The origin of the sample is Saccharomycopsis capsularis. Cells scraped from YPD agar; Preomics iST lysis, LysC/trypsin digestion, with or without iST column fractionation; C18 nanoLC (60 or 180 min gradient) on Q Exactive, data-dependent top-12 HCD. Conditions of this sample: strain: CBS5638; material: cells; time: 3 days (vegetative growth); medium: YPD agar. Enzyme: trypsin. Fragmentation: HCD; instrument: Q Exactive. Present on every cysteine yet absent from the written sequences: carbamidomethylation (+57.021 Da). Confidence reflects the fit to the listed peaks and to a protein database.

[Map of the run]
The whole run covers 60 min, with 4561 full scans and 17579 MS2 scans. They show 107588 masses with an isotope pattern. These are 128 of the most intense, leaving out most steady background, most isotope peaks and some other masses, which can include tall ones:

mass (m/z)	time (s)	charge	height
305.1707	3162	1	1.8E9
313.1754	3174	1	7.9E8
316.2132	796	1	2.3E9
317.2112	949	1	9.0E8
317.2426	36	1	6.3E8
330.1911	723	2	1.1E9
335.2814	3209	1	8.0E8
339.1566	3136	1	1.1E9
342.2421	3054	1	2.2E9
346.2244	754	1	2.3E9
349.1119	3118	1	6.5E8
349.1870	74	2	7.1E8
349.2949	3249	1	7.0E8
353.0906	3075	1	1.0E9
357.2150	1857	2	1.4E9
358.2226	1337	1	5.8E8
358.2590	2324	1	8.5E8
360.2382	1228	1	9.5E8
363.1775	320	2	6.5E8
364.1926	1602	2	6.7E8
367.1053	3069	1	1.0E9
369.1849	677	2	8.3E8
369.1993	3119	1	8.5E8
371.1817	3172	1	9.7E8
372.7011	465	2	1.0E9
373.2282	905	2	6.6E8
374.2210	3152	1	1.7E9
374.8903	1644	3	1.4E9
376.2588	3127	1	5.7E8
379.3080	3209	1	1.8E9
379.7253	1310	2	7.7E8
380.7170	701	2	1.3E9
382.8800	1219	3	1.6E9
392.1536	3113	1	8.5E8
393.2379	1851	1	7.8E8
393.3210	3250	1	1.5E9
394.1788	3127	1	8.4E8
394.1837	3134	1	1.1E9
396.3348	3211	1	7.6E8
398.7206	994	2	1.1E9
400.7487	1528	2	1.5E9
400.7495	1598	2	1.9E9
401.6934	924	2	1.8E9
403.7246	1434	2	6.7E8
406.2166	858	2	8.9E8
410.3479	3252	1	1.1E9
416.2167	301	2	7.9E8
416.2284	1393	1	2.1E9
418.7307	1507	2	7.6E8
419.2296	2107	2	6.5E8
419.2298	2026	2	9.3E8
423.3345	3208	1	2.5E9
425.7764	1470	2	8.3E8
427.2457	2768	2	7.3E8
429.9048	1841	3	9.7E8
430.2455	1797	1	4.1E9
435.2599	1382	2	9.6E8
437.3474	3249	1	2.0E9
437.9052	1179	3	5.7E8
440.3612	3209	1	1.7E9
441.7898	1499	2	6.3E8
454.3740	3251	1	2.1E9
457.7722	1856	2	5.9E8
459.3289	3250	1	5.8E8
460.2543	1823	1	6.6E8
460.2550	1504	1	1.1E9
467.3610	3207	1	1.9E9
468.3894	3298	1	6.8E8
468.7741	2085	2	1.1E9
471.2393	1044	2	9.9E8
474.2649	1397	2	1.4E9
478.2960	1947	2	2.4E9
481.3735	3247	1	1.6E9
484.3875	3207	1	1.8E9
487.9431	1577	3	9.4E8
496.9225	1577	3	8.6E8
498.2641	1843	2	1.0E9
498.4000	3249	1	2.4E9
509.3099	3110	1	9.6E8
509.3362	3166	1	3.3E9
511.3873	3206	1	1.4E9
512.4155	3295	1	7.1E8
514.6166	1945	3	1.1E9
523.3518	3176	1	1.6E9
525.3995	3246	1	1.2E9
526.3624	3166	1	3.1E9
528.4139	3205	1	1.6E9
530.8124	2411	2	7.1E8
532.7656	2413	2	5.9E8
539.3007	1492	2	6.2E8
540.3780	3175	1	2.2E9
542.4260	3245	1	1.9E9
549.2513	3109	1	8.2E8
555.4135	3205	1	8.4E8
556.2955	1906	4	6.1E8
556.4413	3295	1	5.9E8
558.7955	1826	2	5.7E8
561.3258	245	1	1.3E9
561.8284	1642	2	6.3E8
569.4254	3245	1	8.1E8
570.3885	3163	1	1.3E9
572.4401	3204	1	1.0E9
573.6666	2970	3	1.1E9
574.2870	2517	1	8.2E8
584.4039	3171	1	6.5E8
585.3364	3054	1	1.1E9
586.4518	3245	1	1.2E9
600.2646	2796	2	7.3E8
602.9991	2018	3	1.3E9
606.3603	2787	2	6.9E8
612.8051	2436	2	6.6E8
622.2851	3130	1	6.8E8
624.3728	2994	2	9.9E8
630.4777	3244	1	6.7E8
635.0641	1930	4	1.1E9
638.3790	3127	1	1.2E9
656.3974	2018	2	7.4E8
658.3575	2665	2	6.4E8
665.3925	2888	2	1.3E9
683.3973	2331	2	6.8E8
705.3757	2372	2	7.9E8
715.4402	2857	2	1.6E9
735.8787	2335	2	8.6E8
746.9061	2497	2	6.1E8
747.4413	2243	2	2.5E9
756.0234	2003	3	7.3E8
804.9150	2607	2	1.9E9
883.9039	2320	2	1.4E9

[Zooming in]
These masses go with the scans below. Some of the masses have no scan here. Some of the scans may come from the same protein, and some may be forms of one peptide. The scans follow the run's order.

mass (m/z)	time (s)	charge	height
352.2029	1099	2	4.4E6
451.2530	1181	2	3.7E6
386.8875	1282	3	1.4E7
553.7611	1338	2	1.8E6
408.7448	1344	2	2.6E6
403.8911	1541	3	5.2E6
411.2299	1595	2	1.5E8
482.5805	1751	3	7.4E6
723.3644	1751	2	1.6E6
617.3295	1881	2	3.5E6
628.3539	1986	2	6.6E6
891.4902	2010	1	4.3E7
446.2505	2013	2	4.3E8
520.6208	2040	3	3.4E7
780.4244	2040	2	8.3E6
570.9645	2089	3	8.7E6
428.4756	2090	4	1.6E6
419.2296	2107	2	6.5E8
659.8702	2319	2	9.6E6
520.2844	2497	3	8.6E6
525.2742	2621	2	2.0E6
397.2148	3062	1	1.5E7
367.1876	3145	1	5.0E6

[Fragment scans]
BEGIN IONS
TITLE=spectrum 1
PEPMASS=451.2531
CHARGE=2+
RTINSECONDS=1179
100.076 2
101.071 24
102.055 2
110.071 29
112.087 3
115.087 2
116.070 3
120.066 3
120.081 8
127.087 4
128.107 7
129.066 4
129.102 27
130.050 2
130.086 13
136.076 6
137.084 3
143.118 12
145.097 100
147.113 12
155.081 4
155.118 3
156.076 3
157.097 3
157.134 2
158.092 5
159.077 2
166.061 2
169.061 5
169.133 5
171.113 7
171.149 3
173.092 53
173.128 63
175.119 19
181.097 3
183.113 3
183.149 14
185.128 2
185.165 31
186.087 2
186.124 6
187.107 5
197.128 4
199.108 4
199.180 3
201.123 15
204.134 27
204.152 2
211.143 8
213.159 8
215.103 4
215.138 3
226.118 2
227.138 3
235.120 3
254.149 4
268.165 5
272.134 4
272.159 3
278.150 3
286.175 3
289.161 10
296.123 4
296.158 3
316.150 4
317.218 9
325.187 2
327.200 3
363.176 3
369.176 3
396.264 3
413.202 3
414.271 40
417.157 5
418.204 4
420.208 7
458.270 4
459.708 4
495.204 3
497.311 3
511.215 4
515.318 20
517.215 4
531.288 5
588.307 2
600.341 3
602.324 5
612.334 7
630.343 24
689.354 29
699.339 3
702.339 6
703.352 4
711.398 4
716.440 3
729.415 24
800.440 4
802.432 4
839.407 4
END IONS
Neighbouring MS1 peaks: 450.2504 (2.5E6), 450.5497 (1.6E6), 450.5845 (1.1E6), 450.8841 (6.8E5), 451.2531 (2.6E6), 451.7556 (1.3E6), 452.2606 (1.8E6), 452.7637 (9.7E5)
Rank 1: TAVDTPLGK - very strong, 99%
Labelled peaks: y1 +K 147.113 | y2 +G 204.134 | y3 +L 317.218 | y4 +P 414.271 | y5 +T 515.318 | y6 +D 630.343 | y7 +V 729.415 | b2 +TA 173.092 | b3 +V 272.159 | y1-H2O 129.102 | y1-NH3 130.086 | y2-H2O 186.124 | y2-NH3 187.107 | y5-H2O 497.311 | y6-H2O 612.334 | y7-H2O 711.398 | b2-H2O 155.081 | b3-H2O 254.149 | b4-H2O 369.176 | a2 145.097 | int PLG 268.165 | int VDT 316.150 | int VDTP 413.202

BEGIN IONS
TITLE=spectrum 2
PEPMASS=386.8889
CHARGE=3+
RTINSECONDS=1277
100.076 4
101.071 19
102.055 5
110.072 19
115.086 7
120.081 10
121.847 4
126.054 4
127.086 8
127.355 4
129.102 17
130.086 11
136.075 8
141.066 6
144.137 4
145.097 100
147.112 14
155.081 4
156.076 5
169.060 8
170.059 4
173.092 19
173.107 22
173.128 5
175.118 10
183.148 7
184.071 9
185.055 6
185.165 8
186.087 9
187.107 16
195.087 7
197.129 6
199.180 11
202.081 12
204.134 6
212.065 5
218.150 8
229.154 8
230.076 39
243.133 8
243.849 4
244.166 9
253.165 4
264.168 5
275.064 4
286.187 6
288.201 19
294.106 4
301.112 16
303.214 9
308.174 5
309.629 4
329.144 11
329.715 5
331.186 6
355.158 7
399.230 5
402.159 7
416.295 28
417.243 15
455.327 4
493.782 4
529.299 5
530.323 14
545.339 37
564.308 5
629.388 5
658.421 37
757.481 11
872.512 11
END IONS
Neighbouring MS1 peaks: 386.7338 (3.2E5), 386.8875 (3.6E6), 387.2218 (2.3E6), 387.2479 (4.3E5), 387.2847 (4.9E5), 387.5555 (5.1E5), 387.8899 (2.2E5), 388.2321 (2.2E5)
Rank 1: no reliable match

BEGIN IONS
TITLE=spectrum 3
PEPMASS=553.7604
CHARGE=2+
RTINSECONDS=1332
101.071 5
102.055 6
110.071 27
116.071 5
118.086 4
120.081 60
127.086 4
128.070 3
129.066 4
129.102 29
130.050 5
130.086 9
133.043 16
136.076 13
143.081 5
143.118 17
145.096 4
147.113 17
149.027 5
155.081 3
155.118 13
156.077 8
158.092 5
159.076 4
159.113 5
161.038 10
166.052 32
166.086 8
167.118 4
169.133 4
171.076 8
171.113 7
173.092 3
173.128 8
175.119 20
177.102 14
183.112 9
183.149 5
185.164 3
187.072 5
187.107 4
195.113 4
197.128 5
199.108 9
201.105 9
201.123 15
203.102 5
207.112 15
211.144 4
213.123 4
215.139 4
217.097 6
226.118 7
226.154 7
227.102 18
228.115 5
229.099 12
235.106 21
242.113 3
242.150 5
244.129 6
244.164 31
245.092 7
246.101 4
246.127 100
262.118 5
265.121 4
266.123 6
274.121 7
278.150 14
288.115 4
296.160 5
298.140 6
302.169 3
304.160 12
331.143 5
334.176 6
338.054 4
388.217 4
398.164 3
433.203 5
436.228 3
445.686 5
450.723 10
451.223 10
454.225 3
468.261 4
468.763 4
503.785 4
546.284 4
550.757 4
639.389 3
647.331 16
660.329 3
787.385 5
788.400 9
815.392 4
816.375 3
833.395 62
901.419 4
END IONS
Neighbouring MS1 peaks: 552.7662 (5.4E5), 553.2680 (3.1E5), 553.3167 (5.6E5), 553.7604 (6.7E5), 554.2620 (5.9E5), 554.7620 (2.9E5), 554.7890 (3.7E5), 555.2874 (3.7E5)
Rank 1: CIGETLEER - very strong, 99%
Labelled peaks: y1 +R 175.119 | y2 +E 304.160 | y3 +E 433.203 | y4 +L 546.284 | y5 +T 647.331 | y7 +GE 833.395 | b2 +CI 274.121 | b3 +G 331.143 | y1-NH3 158.092 | y7-H2O 815.392 | y7-NH3 816.375 | a1 133.043 | a2 246.127 | imm(E) 102.055

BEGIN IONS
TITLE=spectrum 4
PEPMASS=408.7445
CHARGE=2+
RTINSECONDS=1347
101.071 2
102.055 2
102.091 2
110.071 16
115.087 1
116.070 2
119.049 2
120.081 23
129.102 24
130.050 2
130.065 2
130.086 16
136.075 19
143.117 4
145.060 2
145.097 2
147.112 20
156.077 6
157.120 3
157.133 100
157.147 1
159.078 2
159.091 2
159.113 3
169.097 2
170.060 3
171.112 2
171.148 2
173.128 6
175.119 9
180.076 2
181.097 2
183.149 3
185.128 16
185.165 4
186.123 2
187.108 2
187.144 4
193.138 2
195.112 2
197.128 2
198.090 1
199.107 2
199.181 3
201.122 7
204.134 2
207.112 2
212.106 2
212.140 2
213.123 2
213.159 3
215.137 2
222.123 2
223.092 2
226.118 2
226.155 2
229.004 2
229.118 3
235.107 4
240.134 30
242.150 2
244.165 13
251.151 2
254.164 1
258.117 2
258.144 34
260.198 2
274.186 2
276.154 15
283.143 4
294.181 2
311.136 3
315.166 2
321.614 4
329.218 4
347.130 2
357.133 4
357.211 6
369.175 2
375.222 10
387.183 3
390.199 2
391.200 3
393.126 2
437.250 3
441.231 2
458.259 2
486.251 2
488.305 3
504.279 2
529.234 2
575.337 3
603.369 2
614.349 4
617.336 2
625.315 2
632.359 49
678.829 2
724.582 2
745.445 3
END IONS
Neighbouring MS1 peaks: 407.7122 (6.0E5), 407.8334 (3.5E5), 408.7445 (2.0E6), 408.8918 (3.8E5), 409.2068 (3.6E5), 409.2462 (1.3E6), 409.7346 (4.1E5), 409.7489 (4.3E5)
Rank 1: ALGSLVEK - very strong, 99%
Labelled peaks: y1 +K 147.112 | y2 +E 276.154 | y3 +V 375.222 | y4 +L 488.305 | y5 +S 575.337 | y6 +G 632.359 | y7 +L 745.445 | b2 +AL 185.128 | b3 +G 242.150 | y1-H2O 129.102 | y1-NH3 130.086 | y2-H2O 258.144 | y3-H2O 357.211 | y6-H2O 614.349 | a2 157.133 | int LG-CO 143.117 | int GS 145.060 | int LG 171.112 | int SL-CO 173.128 | int LV-CO 185.165 | int SL 201.122 | int LV 213.159 | int VE 229.118 | imm(E) 102.055

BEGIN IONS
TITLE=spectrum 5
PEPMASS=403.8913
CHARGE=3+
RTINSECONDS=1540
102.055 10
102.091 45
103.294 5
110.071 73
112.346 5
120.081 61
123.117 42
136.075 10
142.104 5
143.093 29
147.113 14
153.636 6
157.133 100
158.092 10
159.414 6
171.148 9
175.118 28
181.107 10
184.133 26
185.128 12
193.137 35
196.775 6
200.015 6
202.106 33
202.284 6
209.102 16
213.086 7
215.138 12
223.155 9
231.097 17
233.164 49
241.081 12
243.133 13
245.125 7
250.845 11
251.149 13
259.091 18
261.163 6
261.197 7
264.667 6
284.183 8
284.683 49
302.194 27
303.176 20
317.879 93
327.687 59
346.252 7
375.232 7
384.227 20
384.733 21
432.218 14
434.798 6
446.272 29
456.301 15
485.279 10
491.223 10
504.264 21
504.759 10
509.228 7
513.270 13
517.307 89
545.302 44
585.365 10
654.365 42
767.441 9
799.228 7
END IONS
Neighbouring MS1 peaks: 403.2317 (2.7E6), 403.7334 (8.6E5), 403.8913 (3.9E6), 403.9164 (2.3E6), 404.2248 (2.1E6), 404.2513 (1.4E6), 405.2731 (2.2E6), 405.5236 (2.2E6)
Rank 1: none found

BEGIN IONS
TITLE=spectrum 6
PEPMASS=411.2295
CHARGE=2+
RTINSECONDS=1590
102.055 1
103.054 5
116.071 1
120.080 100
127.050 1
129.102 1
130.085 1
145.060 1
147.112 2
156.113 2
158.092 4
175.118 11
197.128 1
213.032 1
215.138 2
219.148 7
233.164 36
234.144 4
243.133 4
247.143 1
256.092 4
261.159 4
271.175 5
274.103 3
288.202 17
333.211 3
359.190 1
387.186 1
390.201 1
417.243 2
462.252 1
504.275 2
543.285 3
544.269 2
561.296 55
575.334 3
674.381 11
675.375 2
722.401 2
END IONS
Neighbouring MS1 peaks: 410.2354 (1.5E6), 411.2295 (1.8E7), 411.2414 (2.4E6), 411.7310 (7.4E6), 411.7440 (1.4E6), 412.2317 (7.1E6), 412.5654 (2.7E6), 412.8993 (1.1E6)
Rank 1: FIGDKNK - very strong, 98%
Labelled peaks: y1 +K 147.112 | y4 +DKN 504.275 | y6 +IG 674.381 | b2 +FI 261.159 | b5 +GDK 561.296 | y1-H2O 129.102 | y1-NH3 130.085 | b5-H2O 543.285 | b5-NH3 544.269 | a2 233.164 | imm(F) 120.080

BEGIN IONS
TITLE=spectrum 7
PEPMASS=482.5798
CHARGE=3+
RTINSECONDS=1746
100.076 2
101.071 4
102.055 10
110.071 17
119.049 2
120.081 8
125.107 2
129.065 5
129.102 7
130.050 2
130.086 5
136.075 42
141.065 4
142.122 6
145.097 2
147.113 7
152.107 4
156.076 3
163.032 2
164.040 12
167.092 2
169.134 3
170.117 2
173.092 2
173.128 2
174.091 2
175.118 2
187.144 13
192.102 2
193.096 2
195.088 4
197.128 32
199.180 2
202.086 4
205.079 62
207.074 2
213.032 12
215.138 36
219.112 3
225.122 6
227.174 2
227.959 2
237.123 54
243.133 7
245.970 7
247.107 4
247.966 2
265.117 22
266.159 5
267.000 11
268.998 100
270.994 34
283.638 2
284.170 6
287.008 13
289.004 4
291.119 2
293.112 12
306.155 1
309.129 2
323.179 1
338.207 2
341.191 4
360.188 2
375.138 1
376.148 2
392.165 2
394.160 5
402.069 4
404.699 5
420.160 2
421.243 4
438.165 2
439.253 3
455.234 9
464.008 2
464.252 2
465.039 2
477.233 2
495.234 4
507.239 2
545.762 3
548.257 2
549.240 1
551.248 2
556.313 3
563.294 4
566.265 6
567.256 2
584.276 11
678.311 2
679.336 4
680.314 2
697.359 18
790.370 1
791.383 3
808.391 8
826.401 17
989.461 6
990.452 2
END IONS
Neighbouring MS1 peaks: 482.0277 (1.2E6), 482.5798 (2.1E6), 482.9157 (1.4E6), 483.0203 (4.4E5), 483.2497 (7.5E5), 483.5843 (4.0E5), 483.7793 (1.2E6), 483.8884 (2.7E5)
Rank 1: DLLNYEIENGHK at M+1 - strong, 85%
Labelled peaks: y1 +K 147.113 | y2 +H 284.170 | y3 +G 341.191 | y4 +N 455.234 | y5 +E 584.276 | y6 +I 697.359 | y7 +E 826.401 | y8 +Y 989.461 | y8++ 495.234 | y1-H2O 129.102 | y1-NH3 130.086 | y2-H2O 266.159 | y3-H2O 323.179 | y5-H2O 566.265 | y5-H2O++ 283.638 | y7-H2O 808.391 | y7-H2O++ 404.699 | int NGH 309.129 | imm(E) 102.055 | imm(H) 110.071 | imm(Y) 136.075

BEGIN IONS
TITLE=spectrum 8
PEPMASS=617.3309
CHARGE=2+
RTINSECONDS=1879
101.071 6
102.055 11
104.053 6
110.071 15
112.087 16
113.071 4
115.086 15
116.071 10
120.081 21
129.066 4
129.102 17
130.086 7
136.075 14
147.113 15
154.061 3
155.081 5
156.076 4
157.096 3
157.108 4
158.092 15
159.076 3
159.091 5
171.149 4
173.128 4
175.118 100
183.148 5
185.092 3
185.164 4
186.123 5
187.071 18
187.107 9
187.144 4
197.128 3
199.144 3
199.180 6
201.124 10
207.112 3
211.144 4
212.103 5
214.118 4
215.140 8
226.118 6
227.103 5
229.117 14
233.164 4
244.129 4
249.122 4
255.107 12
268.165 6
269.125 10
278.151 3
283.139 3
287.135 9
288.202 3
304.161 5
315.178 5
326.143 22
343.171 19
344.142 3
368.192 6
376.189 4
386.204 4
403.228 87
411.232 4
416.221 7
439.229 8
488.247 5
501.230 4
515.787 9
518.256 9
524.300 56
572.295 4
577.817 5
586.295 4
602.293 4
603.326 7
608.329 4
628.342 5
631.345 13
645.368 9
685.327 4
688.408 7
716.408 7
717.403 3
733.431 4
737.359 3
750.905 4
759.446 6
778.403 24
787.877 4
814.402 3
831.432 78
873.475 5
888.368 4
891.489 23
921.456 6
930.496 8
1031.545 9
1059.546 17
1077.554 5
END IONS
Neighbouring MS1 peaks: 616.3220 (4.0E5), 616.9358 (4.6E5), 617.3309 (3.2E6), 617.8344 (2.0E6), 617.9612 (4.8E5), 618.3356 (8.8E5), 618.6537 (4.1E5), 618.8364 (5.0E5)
Rank 1: ADRLFIDVER - very strong, 99%
Labelled peaks: y1 +R 175.118 | y2 +E 304.161 | y3 +V 403.228 | y4 +D 518.256 | y5 +I 631.345 | y6 +F 778.403 | y7 +L 891.489 | y8++ +R 524.300 | b2 +AD 187.071 | b3 +R 343.171 | b5 +LF 603.326 | b6 +I 716.408 | b7 +D 831.432 | b7++ 416.221 | b8 +V 930.496 | b9 +E 1059.546 | y1-H2O 157.108 | y1-NH3 158.092 | y2-NH3 287.135 | y3-NH3 386.204 | y4-NH3 501.230 | y7-H2O 873.475 | y8-NH3++ 515.787 | b3-NH3 326.143 | b4-NH3 439.229 | b5-NH3 586.295 | b7-NH3 814.402 | a2 159.076 | a3 315.178 | a6 688.408 | a9 1031.545 | parent-H2O++ 608.329 | int ID-CO 201.124 | int ID 229.117 | int DVE 344.142 | imm(E) 102.055 | imm(R-NH3) 112.087 | imm(F) 120.081

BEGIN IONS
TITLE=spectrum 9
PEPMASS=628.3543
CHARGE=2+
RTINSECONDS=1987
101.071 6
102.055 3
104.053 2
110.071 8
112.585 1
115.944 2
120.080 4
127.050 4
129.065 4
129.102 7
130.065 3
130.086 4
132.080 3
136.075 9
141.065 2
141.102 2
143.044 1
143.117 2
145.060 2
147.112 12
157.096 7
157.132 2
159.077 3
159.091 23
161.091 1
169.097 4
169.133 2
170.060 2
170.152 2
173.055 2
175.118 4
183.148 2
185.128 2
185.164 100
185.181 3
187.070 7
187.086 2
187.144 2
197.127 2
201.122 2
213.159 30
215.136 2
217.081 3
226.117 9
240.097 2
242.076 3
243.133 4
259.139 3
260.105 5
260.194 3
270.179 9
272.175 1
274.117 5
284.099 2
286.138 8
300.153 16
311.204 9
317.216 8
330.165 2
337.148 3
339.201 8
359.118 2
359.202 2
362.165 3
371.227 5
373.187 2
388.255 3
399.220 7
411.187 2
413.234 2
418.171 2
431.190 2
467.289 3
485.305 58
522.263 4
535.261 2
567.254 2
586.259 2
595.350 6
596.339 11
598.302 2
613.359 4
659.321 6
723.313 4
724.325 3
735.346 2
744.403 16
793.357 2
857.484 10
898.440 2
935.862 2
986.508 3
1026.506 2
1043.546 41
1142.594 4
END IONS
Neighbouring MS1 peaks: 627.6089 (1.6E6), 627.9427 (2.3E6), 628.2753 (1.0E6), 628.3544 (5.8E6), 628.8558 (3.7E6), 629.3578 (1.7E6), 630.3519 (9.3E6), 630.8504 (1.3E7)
Rank 1: IVGELMQPAGLK - very strong, 99%
Labelled peaks: y1 +K 147.112 | y2 +L 260.194 | y3 +G 317.216 | y4 +A 388.255 | y5 +P 485.305 | y6 +Q 613.359 | y7 +M 744.403 | y8 +L 857.484 | y10 +GE 1043.546 | b2 +IV 213.159 | b3 +G 270.179 | b4 +E 399.220 | y1-H2O 129.102 | y1-NH3 130.086 | y4-NH3 371.227 | y6-NH3 596.339 | a2 185.164 | int AG 129.065 | int PA-CO 141.102 | int VG 157.096 | int PA 169.097 | int GE 187.070 | int EL-CO 215.136 | int QP 226.117 | int EL 243.133 | int MQ 260.105 | int VGE 286.138 | int GEL 300.153 | int PAGL 339.201 | int LMQ 373.187 | int GELM 431.190 | imm(Q) 101.071 | imm(E) 102.055 | imm(M) 104.053

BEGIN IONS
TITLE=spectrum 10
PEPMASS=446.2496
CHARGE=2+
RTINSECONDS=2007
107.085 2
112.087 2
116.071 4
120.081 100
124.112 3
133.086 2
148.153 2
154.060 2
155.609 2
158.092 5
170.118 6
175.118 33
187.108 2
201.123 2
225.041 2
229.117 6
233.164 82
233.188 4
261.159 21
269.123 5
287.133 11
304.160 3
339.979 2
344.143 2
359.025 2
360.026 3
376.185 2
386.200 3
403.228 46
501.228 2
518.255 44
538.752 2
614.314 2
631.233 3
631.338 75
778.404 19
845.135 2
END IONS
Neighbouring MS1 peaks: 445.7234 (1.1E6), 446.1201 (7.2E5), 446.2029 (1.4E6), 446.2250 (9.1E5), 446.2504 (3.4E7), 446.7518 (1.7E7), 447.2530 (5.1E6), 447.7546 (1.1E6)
Against scan 8, this peptide measures about 342.16 Da lighter. Recurring here: scan 8's y1, y2, y3, y4, y5 and y6. Moved by the same mass: that scan's b5 to 261.159 (b2 here).
Rank 1: LFIDVER - strong, 95%
Labelled peaks: y1 +R 175.118 | y2 +E 304.160 | y3 +V 403.228 | y4 +D 518.255 | y5 +I 631.338 | y6 +F 778.404 | b2 +LF 261.159 | y1-NH3 158.092 | y2-NH3 287.133 | y3-NH3 386.200 | y4-NH3 501.228 | y5-NH3 614.314 | a2 233.164 | int ID-CO 201.123 | int ID 229.117 | int DVE 344.143 | int FID 376.185 | imm(R-NH3) 112.087 | imm(F) 120.081

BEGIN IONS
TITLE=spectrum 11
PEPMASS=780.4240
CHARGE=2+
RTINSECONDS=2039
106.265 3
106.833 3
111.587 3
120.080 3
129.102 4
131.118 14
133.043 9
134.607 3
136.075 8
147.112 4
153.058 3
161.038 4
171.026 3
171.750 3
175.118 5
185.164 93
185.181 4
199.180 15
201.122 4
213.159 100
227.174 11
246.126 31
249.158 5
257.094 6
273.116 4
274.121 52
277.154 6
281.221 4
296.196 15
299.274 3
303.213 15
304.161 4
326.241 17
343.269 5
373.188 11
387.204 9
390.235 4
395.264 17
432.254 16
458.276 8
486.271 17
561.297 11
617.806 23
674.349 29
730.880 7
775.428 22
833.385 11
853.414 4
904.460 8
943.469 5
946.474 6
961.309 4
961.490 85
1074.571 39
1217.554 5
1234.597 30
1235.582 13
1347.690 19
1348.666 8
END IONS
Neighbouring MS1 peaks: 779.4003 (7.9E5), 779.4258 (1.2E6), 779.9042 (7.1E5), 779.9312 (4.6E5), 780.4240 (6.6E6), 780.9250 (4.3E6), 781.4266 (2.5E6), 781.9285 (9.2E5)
Rank 1: VILCIGETLEERK - very strong, 99%
Labelled peaks: y1 +K 147.112 | y2 +R 303.213 | y3 +E 432.254 | y4 +E 561.297 | y6 +TL 775.428 | y7 +E 904.460 | y8 +G 961.490 | y9 +I 1074.571 | y10 +C 1234.597 | y10++ 617.806 | y11 +L 1347.690 | y11++ 674.349 | y12++ +I 730.880 | b2 +VI 213.159 | b3 +L 326.241 | b4 +C 486.271 | y1-H2O 129.102 | y8-H2O 943.469 | a2 185.164 | a4 458.276 | int IL-CO 199.180 | int IL 227.174 | int LC-CO 246.126 | int LC 274.121 | int ILC 387.204 | imm(C(cam)) 133.043

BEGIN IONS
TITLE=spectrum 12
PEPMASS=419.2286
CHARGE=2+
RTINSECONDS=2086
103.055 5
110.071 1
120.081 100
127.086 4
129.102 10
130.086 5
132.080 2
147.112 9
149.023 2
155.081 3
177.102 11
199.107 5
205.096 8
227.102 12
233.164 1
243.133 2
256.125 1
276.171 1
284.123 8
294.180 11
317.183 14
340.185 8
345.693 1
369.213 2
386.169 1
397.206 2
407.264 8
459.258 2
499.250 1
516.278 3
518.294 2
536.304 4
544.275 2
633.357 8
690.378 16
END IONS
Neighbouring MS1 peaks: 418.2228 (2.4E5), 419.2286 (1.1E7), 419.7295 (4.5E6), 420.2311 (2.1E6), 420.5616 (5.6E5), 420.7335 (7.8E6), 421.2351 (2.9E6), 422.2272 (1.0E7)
Rank 1: FGPELFK - very strong, 99%
Labelled peaks: y1 +K 147.112 | y2 +F 294.180 | y3 +L 407.264 | y4 +E 536.304 | y5 +P 633.357 | y5++ 317.183 | y6 +G 690.378 | y6++ 345.693 | b2 +FG 205.096 | b5 +PEL 544.275 | y1-H2O 129.102 | y1-NH3 130.086 | y2-H2O 276.171 | y4-H2O 518.294 | a2 177.102 | a5 516.278 | int GP-CO 127.086 | int GP 155.081 | int PE-CO 199.107 | int PE 227.102 | int EL 243.133 | int GPE 284.123 | int PEL 340.185 | int GPEL 397.206 | imm(F) 120.081

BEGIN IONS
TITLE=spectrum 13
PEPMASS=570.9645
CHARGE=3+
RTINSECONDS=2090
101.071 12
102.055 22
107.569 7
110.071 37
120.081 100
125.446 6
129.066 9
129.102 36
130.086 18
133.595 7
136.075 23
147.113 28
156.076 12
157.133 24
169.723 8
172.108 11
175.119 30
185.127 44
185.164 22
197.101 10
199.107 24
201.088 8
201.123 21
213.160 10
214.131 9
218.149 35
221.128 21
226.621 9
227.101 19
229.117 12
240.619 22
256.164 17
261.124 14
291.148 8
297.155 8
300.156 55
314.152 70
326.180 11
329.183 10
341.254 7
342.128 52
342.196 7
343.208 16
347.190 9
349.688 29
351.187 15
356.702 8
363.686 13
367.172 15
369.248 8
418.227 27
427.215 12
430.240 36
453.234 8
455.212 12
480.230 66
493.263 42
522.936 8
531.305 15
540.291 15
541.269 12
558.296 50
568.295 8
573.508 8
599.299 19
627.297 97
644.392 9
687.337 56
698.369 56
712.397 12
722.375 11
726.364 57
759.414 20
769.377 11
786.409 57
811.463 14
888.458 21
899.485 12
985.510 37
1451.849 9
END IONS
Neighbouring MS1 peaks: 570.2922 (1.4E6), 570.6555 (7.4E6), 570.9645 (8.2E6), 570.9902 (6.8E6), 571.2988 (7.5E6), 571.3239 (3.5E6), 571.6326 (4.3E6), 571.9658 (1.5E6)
Rank 1: GRHEFVPEDLLAEAK - very strong, 99%
Labelled peaks: y1 +K 147.113 | y2 +A 218.149 | y3 +E 347.190 | y4 +A 418.227 | y5 +L 531.305 | y6 +L 644.392 | y7 +D 759.414 | y8 +E 888.458 | y9 +P 985.510 | y9++ 493.263 | b2 +GR 214.131 | b2++ 107.569 | b3 +H 351.187 | b4 +E 480.230 | b4++ 240.619 | b5 +F 627.297 | b5++ 314.152 | b6 +V 726.364 | b6++ 363.686 | y1-H2O 129.102 | y1-NH3 130.086 | y2-NH3 201.123 | y3-H2O 329.183 | b2-NH3 197.101 | a5 599.299 | a6 698.369 | int LA-CO 157.133 | int LA 185.127 | int PE-CO 199.107 | int AE 201.088 | int PE 227.101 | int DL 229.117 | int PED 342.128 | int PEDL 455.212 | int PEDLL 568.295 | imm(E) 102.055 | imm(H) 110.071 | imm(F) 120.081

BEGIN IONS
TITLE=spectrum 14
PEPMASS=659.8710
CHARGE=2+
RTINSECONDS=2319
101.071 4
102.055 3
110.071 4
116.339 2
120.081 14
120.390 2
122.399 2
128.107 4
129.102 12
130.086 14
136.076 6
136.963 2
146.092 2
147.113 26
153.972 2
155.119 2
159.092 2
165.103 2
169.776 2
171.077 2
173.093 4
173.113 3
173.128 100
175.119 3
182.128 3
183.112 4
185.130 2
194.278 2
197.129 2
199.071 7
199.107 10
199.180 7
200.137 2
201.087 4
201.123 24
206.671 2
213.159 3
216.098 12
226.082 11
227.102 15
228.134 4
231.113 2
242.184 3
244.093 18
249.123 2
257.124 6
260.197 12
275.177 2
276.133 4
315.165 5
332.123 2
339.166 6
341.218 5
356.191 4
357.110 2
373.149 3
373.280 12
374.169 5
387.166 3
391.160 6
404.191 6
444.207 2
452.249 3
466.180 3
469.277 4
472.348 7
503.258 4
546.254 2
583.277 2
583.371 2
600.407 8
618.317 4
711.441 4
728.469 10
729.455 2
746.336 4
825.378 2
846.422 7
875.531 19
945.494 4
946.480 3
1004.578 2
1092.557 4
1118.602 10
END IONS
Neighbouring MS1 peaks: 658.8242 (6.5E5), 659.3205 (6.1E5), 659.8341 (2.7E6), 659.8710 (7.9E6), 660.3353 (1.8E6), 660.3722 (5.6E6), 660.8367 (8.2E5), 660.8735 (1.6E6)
Rank 1: SLNEFQQVLIK - very strong, 99%
Labelled peaks: y1 +K 147.113 | y2 +I 260.197 | y3 +L 373.280 | y4 +V 472.348 | y5 +Q 600.407 | y6 +Q 728.469 | y7 +F 875.531 | y8 +E 1004.578 | b2 +SL 201.123 | b3 +N 315.165 | b4 +E 444.207 | y1-H2O 129.102 | y1-NH3 130.086 | y2-H2O 242.184 | y6-NH3 711.441 | b2-H2O 183.112 | a2 173.128 | int LN-CO 200.137 | int VL 213.159 | int NE-CO 216.098 | int NE-H2O 226.082 | int LN 228.134 | int NE 244.093 | int QQ 257.124 | int FQ 276.133 | int QVL 341.218 | int QQV 356.191 | int NEF-H2O 373.149 | int NEF 391.160 | int FQQ 404.191 | int QQVL 469.277 | int FQQV 503.258 | imm(Q) 101.071 | imm(E) 102.055 | imm(F) 120.081

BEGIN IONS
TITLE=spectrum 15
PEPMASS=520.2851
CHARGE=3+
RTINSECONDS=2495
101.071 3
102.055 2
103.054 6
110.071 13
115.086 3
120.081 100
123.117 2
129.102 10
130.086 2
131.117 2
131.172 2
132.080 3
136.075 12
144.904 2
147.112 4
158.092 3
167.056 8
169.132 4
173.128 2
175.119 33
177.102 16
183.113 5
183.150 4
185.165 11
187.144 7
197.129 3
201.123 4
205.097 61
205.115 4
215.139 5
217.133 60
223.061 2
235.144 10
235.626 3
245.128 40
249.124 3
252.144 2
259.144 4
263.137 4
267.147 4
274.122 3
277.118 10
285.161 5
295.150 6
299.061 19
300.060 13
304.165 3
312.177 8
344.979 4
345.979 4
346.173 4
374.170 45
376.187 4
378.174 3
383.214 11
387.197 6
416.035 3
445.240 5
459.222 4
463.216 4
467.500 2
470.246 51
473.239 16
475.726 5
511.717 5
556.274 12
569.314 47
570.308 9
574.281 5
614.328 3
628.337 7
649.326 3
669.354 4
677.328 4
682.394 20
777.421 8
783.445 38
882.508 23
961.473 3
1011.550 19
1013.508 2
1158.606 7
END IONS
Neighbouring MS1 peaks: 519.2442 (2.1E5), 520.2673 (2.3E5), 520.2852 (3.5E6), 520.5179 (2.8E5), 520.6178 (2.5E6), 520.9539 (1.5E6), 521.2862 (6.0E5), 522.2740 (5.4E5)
Rank 1: FGVPFEVTIVSAHR - very strong, 99%
Labelled peaks: y1 +R 175.119 | y2 +H 312.177 | y3 +A 383.214 | y4 +S 470.246 | y4++ 235.626 | y5 +V 569.314 | y5++ 285.161 | y6 +I 682.394 | y7 +T 783.445 | y8 +V 882.508 | y9 +E 1011.550 | y11++ +PF 628.337 | b2 +FG 205.097 | b3 +V 304.165 | b6 +PFE 677.328 | y1-NH3 158.092 | y2-NH3 295.150 | a2 177.102 | int VP-CO 169.132 | int VT-CO 173.128 | int VT-H2O 183.113 | int TI-CO 187.144 | int VP 197.129 | int VT 201.123 | int TI 215.139 | int PF-CO 217.133 | int PF 245.128 | int FE-CO 249.124 | int FE 277.118 | int PFE 374.170 | int FEV 376.187 | int VPFE 473.239 | imm(E) 102.055 | imm(H) 110.071 | imm(F) 120.081

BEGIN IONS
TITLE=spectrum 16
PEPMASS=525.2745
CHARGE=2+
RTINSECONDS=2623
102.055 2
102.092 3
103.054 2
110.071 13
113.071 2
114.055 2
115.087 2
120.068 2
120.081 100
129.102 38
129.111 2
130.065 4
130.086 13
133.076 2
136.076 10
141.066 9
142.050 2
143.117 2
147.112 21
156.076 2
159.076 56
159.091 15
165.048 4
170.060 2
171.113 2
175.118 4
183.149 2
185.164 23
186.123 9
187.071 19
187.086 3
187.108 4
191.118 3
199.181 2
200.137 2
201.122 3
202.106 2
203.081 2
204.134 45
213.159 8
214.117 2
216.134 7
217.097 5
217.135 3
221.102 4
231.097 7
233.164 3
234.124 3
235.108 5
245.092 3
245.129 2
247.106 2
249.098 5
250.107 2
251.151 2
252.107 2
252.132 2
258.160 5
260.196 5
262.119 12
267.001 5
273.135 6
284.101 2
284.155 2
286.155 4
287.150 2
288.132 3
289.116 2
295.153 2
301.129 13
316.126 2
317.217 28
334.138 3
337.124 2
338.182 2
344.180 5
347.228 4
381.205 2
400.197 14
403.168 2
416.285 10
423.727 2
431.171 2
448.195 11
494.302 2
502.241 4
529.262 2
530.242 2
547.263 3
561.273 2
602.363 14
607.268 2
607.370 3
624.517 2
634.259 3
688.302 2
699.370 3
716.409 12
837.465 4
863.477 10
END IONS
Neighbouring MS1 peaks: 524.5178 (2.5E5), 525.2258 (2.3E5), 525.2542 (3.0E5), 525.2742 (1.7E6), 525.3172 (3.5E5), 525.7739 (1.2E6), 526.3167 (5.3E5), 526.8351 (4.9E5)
Rank 1: DAFNWVIGK - very strong, 99%
Labelled peaks: y1 +K 147.112 | y2 +G 204.134 | y3 +I 317.217 | y4 +V 416.285 | y5 +W 602.363 | y6 +N 716.409 | y7 +F 863.477 | b2 +DA 187.071 | b3 +F 334.138 | b5 +NW 634.259 | y1-H2O 129.102 | y1-NH3 130.086 | y2-H2O 186.123 | y2-NH3 187.108 | y7-NH3++ 423.727 | b3-H2O 316.126 | a2 159.076 | int IG-CO 143.117 | int IG 171.113 | int VI-CO 185.164 | int VI 213.159 | int FN-CO 234.124 | int WV-CO 258.160 | int FN 262.119 | int NW-CO 273.135 | int WV 286.155 | int NW 301.129 | int NWV 400.197 | int FNW 448.195 | int FNWV 547.263 | imm(F) 120.081 | imm(W) 159.091

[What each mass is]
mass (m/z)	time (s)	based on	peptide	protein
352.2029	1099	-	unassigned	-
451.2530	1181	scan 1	TAVDTPLGK	Pentafunctional AROM polypeptide (A0AAV5QRL4)
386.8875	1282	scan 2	unassigned	-
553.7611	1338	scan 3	CIGETLEER	Triosephosphate isomerase (A0AAV5QHG6)
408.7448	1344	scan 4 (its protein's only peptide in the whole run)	ALGSLVEK	Gcn1 protein (A0AAV5QFE7) (rests on one peptide)
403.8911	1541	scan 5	unassigned	-
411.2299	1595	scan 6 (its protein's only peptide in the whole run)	FIGDKNK	Scp160 protein (A0AAV5QRJ1) (rests on one peptide)
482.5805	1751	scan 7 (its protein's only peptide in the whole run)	DLLNYEIENGHK at M+1	Scp160 protein (A0AAV5QRJ1) (rests on one peptide)
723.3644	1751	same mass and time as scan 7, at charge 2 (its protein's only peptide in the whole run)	DLLNYEIENGHK at M+1	Scp160 protein (A0AAV5QRJ1) (rests on one peptide)
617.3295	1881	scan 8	ADRLFIDVER	phosphoglycerate mutase (2,3-diphosphoglycerate-dependent) (A0AAV5QM16)
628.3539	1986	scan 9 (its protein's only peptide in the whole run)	IVGELMQPAGLK	Squalene monooxygenase (A0AAV5QMT2) (rests on one peptide)
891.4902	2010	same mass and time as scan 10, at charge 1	LFIDVER	phosphoglycerate mutase (2,3-diphosphoglycerate-dependent) (A0AAV5QM16)
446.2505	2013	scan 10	LFIDVER	phosphoglycerate mutase (2,3-diphosphoglycerate-dependent) (A0AAV5QM16)
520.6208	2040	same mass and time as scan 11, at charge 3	VILCIGETLEERK	Triosephosphate isomerase (A0AAV5QHG6)
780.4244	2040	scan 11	VILCIGETLEERK	Triosephosphate isomerase (A0AAV5QHG6)
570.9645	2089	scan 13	GRHEFVPEDLLAEAK	Proteasome core particle subunit alpha 7 (A0AAV5QRD8)
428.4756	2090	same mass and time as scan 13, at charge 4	GRHEFVPEDLLAEAK	Proteasome core particle subunit alpha 7 (A0AAV5QRD8)
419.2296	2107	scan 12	FGPELFK	phosphoglycerate mutase (2,3-diphosphoglycerate-dependent) (A0AAV5QM16)
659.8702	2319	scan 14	SLNEFQQVLIK	Proteasome regulatory particle lid subunit (A0AAV5QS75)
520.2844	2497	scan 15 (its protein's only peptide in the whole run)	FGVPFEVTIVSAHR	Phosphoribosylaminoimidazole carboxylase (A0AAV5QH96) (rests on one peptide)
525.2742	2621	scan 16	DAFNWVIGK	DNA-directed RNA polymerase subunit (I7AW10)
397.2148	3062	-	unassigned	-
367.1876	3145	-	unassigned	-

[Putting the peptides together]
- Scans 3 and 11: 2 peptides of Triosephosphate isomerase (DASC09_015520, A0AAV5QHG6, Saccharomycopsis crataegensis). These scans cover residues 126-138 of its 251 residues.
- Scans 6 and 7: 2 peptides of Scp160 protein (DASC09_048650, A0AAV5QRJ1, Saccharomycopsis crataegensis). These scans cover residues 378-384 and 791-802 of its 1202 residues.
- Scans 8, 10 and 12: 3 peptides of phosphoglycerate mutase (2,3-diphosphoglycerate-dependent) (DASC09_027150, A0AAV5QM16, Saccharomycopsis crataegensis). These scans cover residues 73-82 and 106-112 of its 249 residues.